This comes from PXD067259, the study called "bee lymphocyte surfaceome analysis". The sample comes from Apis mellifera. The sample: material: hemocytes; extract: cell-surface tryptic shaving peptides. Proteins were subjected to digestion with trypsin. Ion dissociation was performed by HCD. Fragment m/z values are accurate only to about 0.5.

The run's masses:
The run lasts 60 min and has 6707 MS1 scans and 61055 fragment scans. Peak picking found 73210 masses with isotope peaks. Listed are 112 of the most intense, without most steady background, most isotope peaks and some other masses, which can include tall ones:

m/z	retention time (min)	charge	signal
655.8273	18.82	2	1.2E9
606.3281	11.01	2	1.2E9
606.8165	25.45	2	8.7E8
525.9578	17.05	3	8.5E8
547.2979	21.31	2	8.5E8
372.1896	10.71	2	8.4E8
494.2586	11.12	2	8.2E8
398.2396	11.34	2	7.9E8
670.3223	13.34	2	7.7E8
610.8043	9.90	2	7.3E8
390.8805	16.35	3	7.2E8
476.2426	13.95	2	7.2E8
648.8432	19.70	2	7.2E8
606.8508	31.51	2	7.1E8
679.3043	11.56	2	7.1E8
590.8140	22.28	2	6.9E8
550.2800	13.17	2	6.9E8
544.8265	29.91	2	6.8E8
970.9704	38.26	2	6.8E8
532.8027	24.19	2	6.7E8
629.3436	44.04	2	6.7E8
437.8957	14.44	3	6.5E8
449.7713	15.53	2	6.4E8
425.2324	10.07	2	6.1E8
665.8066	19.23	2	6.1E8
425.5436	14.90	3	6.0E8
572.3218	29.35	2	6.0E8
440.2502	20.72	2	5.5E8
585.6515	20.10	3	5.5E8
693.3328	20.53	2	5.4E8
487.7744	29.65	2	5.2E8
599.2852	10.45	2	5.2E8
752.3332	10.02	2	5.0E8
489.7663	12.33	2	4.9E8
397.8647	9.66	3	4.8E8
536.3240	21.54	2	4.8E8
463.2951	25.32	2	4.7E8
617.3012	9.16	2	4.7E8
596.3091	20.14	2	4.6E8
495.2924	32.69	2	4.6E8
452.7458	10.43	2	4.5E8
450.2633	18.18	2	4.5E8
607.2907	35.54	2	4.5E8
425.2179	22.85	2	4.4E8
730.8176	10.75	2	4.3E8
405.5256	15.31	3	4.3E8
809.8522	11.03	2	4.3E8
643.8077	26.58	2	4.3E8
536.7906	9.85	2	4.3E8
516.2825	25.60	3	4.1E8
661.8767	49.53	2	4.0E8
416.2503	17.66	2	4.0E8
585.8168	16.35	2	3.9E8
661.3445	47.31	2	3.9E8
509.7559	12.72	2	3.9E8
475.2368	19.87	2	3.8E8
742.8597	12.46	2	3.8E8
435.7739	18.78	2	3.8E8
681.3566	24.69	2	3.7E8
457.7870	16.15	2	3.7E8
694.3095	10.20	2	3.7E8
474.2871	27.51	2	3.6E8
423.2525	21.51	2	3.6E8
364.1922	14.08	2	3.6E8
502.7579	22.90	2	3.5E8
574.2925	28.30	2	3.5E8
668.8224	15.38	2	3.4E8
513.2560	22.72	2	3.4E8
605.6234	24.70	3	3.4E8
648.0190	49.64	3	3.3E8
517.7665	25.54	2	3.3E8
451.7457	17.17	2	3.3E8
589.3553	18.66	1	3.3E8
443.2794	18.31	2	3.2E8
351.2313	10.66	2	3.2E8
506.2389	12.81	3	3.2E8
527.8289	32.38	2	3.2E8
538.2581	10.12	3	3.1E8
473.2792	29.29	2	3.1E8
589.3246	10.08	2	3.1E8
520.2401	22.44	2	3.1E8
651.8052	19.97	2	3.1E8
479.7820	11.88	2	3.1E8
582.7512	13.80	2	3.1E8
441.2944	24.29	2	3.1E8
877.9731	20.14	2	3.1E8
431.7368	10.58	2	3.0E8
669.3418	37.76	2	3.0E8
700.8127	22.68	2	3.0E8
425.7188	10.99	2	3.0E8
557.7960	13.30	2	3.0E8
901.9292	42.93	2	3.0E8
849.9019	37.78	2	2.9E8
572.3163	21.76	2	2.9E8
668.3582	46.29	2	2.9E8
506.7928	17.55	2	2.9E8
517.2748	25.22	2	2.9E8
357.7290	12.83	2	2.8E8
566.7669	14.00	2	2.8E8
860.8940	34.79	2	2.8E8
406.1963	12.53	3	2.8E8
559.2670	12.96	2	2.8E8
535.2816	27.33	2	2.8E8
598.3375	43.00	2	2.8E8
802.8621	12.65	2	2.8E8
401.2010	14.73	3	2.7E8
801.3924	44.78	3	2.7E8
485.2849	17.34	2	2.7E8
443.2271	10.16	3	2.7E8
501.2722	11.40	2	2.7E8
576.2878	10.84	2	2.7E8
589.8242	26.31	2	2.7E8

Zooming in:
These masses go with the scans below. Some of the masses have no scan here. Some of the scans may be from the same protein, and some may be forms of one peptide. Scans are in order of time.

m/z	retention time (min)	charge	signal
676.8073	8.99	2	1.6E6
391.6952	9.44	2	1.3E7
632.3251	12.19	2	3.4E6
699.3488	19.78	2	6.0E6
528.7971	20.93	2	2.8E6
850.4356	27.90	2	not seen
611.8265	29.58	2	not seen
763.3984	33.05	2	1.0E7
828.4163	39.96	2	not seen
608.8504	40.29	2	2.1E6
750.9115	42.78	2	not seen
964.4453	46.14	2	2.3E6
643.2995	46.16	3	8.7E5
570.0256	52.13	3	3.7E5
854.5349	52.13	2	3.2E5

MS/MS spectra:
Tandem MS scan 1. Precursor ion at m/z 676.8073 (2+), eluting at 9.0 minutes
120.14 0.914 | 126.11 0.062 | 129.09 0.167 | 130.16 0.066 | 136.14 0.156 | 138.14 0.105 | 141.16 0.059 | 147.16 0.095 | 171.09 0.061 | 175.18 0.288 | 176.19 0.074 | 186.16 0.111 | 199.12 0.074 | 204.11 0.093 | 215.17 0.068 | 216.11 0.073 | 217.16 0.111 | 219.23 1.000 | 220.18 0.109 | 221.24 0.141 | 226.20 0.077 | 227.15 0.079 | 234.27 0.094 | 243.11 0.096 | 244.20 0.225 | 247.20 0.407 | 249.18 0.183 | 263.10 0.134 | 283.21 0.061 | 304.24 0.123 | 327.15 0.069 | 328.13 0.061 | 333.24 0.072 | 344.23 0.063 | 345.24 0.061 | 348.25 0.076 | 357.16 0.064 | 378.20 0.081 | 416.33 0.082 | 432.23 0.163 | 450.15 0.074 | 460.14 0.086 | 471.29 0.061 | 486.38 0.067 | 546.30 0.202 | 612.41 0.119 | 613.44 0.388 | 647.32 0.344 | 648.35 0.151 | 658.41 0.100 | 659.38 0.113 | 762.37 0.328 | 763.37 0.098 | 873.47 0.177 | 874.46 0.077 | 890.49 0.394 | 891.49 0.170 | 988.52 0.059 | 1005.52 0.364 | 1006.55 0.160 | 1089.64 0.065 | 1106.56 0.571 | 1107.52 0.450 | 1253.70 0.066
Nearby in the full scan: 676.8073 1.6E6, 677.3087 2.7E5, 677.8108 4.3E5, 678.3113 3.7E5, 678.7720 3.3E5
Annotated peaks: y1 = 175.18, y2 = 304.24, y3 = 432.23, y4 = 546.30, y5 = 647.32, y6 = 762.37, y7 = 890.49, y8 = 1005.52, y9 = 1106.56, y10 = 1253.70, b2 = 247.20, b3 = 348.25, y7-NH3 = 873.47, y8-NH3 = 988.52, y9-NH3 = 1089.64, a2 = 219.23, imm. F = 120.14, y5 M+1 = 648.35, y6 M+1 = 763.37, y7-NH3 M+1 = 874.46, y7 M+1 = 891.49, y8 M+1 = 1006.55, y9 M+1 = 1107.52
Ranked matches:
#1 VFTDQDTNQER, 99%

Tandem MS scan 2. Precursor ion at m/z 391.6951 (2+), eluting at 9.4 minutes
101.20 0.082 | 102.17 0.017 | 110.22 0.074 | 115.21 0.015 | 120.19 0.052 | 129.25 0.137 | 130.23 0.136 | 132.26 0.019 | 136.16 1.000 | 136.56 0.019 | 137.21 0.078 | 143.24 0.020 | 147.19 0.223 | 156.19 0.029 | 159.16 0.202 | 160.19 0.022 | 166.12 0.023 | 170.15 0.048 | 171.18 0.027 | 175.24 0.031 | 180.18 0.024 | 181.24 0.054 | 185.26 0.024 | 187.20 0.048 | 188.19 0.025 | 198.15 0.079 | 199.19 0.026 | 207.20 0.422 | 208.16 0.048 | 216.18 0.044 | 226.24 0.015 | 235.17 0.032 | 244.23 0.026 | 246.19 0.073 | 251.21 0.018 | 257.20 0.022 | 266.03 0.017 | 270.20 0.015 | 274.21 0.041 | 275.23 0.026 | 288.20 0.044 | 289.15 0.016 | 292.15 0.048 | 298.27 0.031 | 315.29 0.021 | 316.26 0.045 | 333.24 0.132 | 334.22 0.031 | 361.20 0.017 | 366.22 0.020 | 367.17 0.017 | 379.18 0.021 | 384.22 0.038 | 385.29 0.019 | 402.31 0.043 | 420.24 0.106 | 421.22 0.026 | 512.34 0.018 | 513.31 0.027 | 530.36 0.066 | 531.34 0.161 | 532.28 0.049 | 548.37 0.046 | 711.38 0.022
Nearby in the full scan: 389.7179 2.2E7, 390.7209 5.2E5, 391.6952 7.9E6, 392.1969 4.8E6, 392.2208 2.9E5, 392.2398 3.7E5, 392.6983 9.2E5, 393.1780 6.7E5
Annotated peaks: no assignments
Ranked matches: none found

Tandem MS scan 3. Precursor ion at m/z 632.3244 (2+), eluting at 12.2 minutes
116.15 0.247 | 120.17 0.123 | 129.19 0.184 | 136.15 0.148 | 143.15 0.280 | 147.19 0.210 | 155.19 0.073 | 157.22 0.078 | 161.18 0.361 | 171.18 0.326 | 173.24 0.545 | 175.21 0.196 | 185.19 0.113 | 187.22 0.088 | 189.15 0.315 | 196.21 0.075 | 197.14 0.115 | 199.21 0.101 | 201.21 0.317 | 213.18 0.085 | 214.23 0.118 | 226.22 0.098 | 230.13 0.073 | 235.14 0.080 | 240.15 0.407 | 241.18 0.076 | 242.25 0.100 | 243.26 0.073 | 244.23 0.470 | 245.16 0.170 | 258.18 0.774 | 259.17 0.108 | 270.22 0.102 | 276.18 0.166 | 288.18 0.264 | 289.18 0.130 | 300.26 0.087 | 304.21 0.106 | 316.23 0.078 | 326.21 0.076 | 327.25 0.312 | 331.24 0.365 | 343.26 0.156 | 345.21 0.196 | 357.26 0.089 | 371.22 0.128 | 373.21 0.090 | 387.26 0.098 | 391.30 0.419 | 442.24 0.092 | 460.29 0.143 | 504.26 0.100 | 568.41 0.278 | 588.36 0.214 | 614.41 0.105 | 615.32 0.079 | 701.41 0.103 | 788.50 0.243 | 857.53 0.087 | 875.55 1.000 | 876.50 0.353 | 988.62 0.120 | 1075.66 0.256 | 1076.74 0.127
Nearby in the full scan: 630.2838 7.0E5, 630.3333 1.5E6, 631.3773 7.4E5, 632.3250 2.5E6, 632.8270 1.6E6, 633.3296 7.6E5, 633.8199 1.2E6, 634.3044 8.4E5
Annotated peaks: y1 = 147.19, y2 = 244.23, y3 = 331.24, y4 = 460.29, y5 = 588.36, y6 = 701.41, y7 = 788.50, y8 = 875.55, y9 = 988.62, y10 = 1075.66, b2 = 189.15, b3 = 276.18, y1-H2O = 129.19, y2-H2O = 226.22, y8-H2O = 857.53, b2-H2O = 171.18, b3-H2O = 258.18, b4-H2O = 371.22, a2 = 161.18, y8 M+1 = 876.50, y10 M+1 = 1076.74
Ranked matches:
#1 STSISSIQESPK, 99%

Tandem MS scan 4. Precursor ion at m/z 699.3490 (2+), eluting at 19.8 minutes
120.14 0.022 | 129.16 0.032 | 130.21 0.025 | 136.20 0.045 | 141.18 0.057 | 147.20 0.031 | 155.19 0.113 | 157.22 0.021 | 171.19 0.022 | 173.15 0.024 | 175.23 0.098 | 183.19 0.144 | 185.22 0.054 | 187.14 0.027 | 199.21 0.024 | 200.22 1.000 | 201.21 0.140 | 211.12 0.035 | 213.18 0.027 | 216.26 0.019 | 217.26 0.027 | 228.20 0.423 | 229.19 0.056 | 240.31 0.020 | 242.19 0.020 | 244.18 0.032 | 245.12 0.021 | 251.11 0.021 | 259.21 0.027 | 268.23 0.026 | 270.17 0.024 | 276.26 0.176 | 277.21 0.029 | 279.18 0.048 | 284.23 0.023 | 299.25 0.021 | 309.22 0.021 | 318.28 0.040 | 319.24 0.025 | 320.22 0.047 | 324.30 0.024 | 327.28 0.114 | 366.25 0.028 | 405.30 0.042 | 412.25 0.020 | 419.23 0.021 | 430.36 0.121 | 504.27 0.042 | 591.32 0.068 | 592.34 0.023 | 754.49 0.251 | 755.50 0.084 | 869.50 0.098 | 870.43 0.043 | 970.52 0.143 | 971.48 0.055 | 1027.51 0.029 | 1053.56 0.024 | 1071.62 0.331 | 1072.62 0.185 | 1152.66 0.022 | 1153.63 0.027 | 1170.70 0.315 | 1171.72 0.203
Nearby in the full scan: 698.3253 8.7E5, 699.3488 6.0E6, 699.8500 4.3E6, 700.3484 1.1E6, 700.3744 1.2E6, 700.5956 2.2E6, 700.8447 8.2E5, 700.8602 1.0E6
Annotated peaks: y1 = 175.23, y2 = 276.26, y3 = 405.30, y4 = 504.27, y5 = 591.32, y6 = 754.49, y7 = 869.50, y8 = 970.52, y9 = 1071.62, y10 = 1170.70, b2 = 228.20, b3 = 327.28, y1-H2O = 157.22, y2-NH3 = 259.21, y9-H2O = 1053.56, y10-H2O = 1152.66, y10-NH3 = 1153.63, b2-NH3 = 211.12, b3-H2O = 309.22, a2 = 200.22, a3 = 299.25, imm. Y = 136.20, y5 M+1 = 592.34, y6 M+1 = 755.50, y7 M+1 = 870.43, y8 M+1 = 971.48, y9 M+1 = 1072.62, y10 M+1 = 1171.72
Ranked matches:
#1 NIVTTDYSVETR, 99%

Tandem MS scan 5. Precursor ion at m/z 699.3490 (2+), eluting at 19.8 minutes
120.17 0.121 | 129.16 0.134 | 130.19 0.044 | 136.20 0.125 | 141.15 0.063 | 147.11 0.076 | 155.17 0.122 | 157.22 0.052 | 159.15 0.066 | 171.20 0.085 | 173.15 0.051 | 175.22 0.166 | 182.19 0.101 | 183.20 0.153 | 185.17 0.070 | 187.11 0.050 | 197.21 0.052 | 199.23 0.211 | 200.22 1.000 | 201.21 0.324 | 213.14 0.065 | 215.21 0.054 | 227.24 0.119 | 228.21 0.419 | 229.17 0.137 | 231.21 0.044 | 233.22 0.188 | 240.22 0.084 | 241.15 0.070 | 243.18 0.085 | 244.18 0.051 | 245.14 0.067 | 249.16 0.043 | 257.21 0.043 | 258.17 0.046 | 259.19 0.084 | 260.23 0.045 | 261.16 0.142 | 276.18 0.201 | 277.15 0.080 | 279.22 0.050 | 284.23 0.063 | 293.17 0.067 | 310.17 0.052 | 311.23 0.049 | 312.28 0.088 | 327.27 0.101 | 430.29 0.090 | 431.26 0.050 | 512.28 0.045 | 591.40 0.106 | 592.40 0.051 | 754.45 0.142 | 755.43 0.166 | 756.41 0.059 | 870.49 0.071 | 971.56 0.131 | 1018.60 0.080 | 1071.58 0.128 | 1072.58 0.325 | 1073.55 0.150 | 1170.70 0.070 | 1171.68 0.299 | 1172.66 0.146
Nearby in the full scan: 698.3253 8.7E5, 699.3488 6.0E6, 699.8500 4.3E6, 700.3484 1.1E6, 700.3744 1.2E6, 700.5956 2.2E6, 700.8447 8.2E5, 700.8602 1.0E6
Same precursor as scan 4 and at about the same time. Shared peaks include scan 4's b2, b3, y1, y2, y5, y6, y9 and y10.
Annotated peaks: y1 = 175.22, y2 = 276.18, y5 = 591.40, y6 = 754.45, y9 = 1071.58, y10 = 1170.70, b2 = 228.21, b3 = 327.27, y1-H2O = 157.22, y2-H2O = 258.17, y2-NH3 = 259.19, b3-NH3 = 310.17, b5-NH3 = 512.28, a2 = 200.22, imm. Y = 136.20, y5 M+1 = 592.40
Ranked matches:
#1 NIVTTDYSVETR, 99%

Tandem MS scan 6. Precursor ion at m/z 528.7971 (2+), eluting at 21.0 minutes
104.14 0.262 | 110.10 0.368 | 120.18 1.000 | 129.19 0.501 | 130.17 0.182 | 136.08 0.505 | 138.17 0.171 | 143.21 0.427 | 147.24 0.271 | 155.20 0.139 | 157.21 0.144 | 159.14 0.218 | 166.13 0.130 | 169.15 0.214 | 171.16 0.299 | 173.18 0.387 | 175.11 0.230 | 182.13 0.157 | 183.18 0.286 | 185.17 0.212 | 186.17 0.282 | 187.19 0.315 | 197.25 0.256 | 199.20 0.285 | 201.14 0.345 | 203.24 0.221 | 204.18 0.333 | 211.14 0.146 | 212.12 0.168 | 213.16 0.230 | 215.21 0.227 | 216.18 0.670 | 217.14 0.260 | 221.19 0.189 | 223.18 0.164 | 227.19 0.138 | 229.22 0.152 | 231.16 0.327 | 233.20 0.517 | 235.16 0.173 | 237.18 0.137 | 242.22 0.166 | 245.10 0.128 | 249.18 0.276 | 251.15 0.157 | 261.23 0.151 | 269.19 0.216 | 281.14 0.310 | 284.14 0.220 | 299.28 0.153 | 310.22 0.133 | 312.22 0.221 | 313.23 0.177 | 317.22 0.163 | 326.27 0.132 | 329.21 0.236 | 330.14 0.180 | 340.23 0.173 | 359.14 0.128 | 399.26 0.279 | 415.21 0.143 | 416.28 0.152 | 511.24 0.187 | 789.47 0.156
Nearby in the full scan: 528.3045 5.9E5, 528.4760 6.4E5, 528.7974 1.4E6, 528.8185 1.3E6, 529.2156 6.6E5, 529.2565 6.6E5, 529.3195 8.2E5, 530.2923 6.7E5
Annotated peaks: y1 = 147.24, y2 = 204.18, y3 = 317.22, y4 = 416.28, y7 = 789.47, b2 = 171.16, y1-H2O = 129.19, y2-H2O = 186.17, y3-H2O = 299.28, y4-NH3 = 399.26, a2 = 143.21, imm. M = 104.14
Ranked matches:
#1 GIPNQMVIGK, 90%

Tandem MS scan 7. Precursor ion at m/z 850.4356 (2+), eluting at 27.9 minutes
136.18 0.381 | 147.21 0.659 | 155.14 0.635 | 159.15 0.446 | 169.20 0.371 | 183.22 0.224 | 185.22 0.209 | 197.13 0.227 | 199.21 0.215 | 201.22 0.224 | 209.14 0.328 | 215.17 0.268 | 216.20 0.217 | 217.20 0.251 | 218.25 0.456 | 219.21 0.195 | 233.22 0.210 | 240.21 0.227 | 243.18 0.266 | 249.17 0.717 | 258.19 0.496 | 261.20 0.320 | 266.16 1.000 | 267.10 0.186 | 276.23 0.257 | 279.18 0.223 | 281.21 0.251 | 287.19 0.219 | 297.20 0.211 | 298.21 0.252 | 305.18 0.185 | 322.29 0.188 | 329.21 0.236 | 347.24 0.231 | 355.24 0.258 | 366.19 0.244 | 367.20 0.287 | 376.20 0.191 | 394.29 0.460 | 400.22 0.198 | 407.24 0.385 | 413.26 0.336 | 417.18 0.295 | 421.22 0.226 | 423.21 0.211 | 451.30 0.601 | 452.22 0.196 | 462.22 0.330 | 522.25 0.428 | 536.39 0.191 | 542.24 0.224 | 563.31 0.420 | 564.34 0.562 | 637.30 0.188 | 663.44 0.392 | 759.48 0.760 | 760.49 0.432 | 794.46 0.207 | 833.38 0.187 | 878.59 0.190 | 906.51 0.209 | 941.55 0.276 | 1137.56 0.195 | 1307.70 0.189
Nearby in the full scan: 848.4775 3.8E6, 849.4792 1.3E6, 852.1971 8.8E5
Annotated peaks: y1 = 147.21, y2 = 218.25, y3 = 347.24, y4 = 462.22, y5 = 563.31, y7 = 759.48, y8 = 906.51, b2 = 266.16, b3 = 367.20, b8 = 794.46, b9 = 941.55, b11 = 1137.56, y2-NH3 = 201.22, y3-H2O = 329.21, b2-NH3 = 249.17, y7 M+1 = 760.49
Ranked matches:
#1 HQTLSGVAFPVTDEAK, 99%

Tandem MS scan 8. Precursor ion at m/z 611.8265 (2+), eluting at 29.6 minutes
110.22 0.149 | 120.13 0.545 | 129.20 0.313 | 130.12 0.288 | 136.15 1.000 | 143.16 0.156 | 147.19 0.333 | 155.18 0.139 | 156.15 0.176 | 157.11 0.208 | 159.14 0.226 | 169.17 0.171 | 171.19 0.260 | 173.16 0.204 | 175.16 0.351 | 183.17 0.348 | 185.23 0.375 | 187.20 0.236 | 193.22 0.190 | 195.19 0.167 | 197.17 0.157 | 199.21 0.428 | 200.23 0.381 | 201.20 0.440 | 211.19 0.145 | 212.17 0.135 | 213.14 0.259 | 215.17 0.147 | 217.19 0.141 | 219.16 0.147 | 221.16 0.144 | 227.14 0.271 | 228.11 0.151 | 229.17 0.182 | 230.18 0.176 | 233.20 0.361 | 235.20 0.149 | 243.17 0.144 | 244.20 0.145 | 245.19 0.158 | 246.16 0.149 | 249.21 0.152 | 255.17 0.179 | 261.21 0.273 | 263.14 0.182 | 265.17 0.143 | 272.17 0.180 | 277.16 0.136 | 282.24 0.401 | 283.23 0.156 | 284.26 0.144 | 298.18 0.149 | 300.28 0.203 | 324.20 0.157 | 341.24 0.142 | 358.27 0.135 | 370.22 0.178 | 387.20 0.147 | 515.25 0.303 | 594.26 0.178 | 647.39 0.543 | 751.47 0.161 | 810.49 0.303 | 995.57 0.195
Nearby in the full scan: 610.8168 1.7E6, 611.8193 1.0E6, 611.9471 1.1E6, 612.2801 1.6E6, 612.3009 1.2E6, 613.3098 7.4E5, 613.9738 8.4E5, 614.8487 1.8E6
Annotated peaks: y1 = 175.16, y3 = 387.20, y5 = 647.39, y5++ = 324.20, y6 = 810.49, b2 = 201.20, b3 = 300.28, y1-H2O = 157.11, y3-NH3 = 370.22, b2-H2O = 183.17, b3-H2O = 282.24, a2 = 173.16, a3 or y2-H2O = 272.17, imm. Y = 136.15
Ranked matches:
#1 LSVIYPYPDR, 99%

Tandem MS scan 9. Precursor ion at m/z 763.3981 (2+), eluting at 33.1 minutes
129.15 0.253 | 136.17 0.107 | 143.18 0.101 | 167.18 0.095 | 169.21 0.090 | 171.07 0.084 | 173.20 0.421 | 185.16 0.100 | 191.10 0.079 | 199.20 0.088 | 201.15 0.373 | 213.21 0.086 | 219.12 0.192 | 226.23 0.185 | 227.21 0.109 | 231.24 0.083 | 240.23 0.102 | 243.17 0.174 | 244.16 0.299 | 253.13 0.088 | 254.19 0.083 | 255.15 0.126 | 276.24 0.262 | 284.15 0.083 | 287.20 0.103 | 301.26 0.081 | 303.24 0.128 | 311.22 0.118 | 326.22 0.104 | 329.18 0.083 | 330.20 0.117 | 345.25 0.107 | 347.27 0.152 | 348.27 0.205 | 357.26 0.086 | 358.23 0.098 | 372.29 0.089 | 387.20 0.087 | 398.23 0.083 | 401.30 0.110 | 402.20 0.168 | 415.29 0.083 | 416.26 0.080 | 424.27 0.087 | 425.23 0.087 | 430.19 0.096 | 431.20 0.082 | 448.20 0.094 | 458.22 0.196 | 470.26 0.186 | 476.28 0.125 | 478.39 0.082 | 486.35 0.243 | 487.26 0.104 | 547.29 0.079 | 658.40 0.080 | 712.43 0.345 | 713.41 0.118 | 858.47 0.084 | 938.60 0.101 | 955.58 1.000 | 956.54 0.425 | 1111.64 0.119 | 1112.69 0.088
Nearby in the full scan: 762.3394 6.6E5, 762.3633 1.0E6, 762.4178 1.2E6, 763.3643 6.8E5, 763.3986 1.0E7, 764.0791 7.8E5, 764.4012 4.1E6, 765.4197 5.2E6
Annotated peaks: no assignments
Ranked matches: unidentified

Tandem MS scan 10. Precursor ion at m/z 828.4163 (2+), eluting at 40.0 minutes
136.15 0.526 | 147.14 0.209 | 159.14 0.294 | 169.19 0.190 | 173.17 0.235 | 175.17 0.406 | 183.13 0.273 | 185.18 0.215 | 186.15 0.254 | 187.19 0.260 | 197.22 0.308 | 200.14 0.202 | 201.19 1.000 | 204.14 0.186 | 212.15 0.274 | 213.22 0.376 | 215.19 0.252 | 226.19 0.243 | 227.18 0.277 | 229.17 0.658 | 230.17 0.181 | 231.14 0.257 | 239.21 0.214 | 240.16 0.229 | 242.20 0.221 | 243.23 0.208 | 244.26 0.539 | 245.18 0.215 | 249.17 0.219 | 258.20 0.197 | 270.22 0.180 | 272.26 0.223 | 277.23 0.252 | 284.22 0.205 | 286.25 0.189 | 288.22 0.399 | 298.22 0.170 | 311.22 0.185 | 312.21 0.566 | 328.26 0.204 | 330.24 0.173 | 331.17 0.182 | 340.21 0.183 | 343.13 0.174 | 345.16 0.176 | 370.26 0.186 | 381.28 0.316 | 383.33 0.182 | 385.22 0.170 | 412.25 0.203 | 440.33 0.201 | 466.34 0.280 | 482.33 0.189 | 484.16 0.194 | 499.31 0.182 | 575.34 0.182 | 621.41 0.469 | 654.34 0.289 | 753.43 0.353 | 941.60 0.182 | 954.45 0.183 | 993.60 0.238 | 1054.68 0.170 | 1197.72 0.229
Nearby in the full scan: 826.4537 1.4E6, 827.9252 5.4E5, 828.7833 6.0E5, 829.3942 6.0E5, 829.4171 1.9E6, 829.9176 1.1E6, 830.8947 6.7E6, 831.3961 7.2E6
Annotated peaks: y1 = 147.14, y2 = 244.26, y3 = 381.28, y8 = 993.60, y10 = 1197.72, b2 = 229.17, b3 = 330.24, y2-H2O = 226.19, y2-NH3 = 227.18, b3-H2O = 312.21, a2 = 201.19
Ranked matches:
#1 DLTEGFLQEELHPK, 99%

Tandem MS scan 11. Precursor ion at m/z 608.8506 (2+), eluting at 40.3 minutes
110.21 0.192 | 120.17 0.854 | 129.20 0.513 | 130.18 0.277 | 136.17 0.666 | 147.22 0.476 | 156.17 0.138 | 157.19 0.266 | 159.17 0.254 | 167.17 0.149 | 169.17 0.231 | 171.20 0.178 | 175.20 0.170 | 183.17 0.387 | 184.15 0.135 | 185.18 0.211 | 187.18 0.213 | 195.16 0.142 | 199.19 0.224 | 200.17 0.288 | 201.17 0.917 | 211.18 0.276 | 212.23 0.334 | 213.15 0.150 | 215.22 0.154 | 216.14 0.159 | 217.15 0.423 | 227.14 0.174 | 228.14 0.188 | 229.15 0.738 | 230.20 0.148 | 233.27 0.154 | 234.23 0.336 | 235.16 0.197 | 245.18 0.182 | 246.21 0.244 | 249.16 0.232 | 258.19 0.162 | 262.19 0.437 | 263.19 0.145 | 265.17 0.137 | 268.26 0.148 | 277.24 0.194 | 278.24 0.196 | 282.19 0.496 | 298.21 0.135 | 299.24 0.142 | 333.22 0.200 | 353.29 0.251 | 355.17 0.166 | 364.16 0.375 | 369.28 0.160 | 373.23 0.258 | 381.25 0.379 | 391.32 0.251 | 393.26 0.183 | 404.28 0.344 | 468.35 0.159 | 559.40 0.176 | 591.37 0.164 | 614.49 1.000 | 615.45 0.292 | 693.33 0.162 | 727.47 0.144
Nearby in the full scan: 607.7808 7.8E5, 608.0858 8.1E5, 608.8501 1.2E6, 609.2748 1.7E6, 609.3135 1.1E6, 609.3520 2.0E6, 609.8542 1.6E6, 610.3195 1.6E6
Annotated peaks: y1 = 147.22, y2 = 234.23, y3 = 333.22, y4 = 404.28, y6 = 614.49, y7 = 727.47, y10++ = 559.40, b2 = 229.15, y1-H2O = 129.20, b2-H2O = 211.18, a2 = 201.17, imm. F = 120.17, y6 M+1 = 615.45
Ranked matches:
#1 VEFNIPIAVSK, 98%

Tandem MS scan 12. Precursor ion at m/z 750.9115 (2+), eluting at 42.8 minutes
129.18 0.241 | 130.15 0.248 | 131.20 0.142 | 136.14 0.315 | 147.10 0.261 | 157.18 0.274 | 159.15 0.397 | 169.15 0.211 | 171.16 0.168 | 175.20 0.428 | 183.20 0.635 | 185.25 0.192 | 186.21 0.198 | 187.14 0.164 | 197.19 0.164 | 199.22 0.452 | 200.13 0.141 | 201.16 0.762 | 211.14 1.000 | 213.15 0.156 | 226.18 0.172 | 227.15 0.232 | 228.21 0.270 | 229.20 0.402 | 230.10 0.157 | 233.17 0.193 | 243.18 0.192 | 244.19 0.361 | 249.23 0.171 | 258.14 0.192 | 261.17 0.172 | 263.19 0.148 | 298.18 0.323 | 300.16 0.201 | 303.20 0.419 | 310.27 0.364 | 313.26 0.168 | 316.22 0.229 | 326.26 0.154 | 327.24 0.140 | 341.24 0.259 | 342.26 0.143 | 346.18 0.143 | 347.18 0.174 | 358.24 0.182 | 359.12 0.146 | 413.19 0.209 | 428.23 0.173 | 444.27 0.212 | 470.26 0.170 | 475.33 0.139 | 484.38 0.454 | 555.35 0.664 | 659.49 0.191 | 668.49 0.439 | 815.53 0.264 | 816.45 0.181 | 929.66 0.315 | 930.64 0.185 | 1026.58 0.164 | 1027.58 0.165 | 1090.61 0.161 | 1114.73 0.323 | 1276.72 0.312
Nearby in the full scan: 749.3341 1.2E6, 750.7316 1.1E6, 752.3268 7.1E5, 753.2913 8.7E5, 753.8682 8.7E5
Annotated peaks: y1 = 175.20, y4 = 484.38, y6 = 668.49, y8 = 929.66, y10 = 1114.73, b2 = 229.20, b3 = 316.22, b5 = 444.27, y1-H2O = 157.18, b2-H2O = 211.14, b3-H2O = 298.18, a2 = 201.16, y5 or b6-NH3 = 555.35, y7 or b8-H2O = 815.53, y8 M+1 = 930.64
Ranked matches:
#1 DLSAGQNFIAPVLR, 99%

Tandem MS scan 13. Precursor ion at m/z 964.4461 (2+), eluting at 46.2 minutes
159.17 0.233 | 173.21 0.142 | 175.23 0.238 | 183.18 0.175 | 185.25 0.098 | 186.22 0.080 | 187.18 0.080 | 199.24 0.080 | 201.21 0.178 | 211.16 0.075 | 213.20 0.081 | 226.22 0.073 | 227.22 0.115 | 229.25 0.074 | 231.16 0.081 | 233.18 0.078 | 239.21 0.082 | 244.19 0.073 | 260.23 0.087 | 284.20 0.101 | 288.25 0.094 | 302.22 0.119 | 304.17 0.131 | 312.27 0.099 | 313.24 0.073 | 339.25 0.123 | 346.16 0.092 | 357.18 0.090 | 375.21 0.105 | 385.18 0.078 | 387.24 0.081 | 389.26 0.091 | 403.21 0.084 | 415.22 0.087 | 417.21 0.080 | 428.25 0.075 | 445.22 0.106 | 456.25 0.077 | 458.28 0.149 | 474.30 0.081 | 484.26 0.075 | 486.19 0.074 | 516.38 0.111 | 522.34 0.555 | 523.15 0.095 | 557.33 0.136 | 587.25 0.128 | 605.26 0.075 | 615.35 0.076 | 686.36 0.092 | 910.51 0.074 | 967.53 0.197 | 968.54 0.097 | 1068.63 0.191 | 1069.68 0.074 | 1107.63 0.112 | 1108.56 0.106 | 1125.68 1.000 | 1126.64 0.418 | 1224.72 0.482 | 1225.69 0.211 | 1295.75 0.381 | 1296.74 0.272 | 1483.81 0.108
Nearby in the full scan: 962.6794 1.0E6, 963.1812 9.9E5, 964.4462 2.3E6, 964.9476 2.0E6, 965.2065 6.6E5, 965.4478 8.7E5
Annotated peaks: y1 = 175.23, y2 = 288.25, y4 = 522.34, y7 = 910.51, y8 = 967.53, y9 = 1068.63, y10 = 1125.68, y11 = 1224.72, y12 = 1295.75, y14 = 1483.81, b2 = 201.21, b4 = 445.22, y10-H2O = 1107.63, b2-H2O = 183.18, b3-H2O = 312.27, b4-NH3 = 428.25, b5-H2O = 484.26, b6-H2O = 615.35, b7-H2O = 686.36, a2 = 173.21, a3 = 302.22, a4 = 417.21, a5 = 474.30, a6 = 605.26, imm. W = 159.17, y4 M+1 = 523.15, y8 M+1 = 968.54, y9 M+1 = 1069.68, y10 M+1 = 1126.64, y11 M+1 = 1225.69, y12 M+1 = 1296.74
Ranked matches:
#1 VTEDGMAVGTGSWDSFLR, 99%

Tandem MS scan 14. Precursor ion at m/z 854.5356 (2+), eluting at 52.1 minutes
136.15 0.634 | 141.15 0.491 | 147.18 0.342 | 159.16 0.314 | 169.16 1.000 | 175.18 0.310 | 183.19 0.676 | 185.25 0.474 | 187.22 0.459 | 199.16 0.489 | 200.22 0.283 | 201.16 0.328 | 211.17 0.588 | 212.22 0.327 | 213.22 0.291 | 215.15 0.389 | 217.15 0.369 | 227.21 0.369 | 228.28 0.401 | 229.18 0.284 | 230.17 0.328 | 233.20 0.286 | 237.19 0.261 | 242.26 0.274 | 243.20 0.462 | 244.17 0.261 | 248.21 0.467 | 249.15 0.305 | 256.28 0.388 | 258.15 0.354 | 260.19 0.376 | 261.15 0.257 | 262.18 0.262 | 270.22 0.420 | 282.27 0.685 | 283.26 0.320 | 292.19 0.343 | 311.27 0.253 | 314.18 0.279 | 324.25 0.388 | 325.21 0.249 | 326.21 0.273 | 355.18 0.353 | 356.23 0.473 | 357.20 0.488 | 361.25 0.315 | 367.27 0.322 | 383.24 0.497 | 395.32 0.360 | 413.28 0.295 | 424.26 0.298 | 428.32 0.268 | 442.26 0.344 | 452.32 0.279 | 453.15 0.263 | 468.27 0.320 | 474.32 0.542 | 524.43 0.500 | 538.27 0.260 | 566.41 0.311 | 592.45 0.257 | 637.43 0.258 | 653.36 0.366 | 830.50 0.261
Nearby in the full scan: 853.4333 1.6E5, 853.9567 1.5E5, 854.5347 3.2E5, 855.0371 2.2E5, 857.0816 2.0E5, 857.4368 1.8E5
Annotated peaks: y1 = 147.18, y2 = 248.21, y3 = 361.25, y4 = 474.32, y8 = 830.50, b2 = 169.16, b3 = 282.27, b4 = 395.32, b5 = 524.43, b6 = 637.43, a2 = 141.15
Ranked matches:
#1 APLLELIQSLGVIITK, 99%

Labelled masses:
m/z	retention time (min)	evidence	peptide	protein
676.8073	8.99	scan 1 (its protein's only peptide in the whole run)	VFTDQDTNQER	Hsp70-binding protein 1 (A0A7M7R5W6) (rests on one peptide)
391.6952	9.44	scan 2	not assigned	-
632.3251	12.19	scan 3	STSISSIQESPK	CSC1-like protein 2 isoform X1 (A0A7M7R3J0)
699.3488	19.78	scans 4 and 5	NIVTTDYSVETR	Twinfilin (A0A7M7M0U8)
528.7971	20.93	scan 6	GIPNQMVIGK	Endothelial differentiation-related factor 1 homolog isoform X1 (A0A7M7R9V0)
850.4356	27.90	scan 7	HQTLSGVAFPVTDEAK	Twinfilin (A0A7M7M0U8)
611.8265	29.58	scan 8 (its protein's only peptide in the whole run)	LSVIYPYPDR	Probable helicase with zinc finger domain (A0A7M7H066) (rests on one peptide)
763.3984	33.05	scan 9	not assigned	-
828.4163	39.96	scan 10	DLTEGFLQEELHPK	Twinfilin (A0A7M7M0U8)
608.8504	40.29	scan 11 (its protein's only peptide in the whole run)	VEFNIPIAVSK	Nuclear pore complex protein Nup214 (A0A7M7R621) (rests on one peptide)
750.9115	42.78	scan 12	DLSAGQNFIAPVLR	CSC1-like protein 2 isoform X1 (A0A7M7R3J0)
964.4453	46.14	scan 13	VTEDGMAVGTGSWDSFLR	Guanine nucleotide-binding protein G(I)/G(S)/G(T) subunit beta-1 (A0A7M7GQI4)
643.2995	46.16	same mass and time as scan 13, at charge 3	VTEDGMAVGTGSWDSFLR	Guanine nucleotide-binding protein G(I)/G(S)/G(T) subunit beta-1 (A0A7M7GQI4)
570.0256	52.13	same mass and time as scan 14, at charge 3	APLLELIQSLGVIITK	Twinfilin (A0A7M7M0U8)
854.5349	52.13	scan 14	APLLELIQSLGVIITK	Twinfilin (A0A7M7M0U8)

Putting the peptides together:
- Scans 3 and 12: 2 peptides of CSC1-like protein 2 isoform X1 (LOC409310, A0A7M7R3J0). These scans cover residues 707-720 and 745-756 of its 767 residues.
- Scans 4, 5, 7, 10 and 14: 4 peptides of Twinfilin (410169, A0A7M7M0U8). These scans cover residues 161-188, 278-293 and 302-315 of its 350 residues.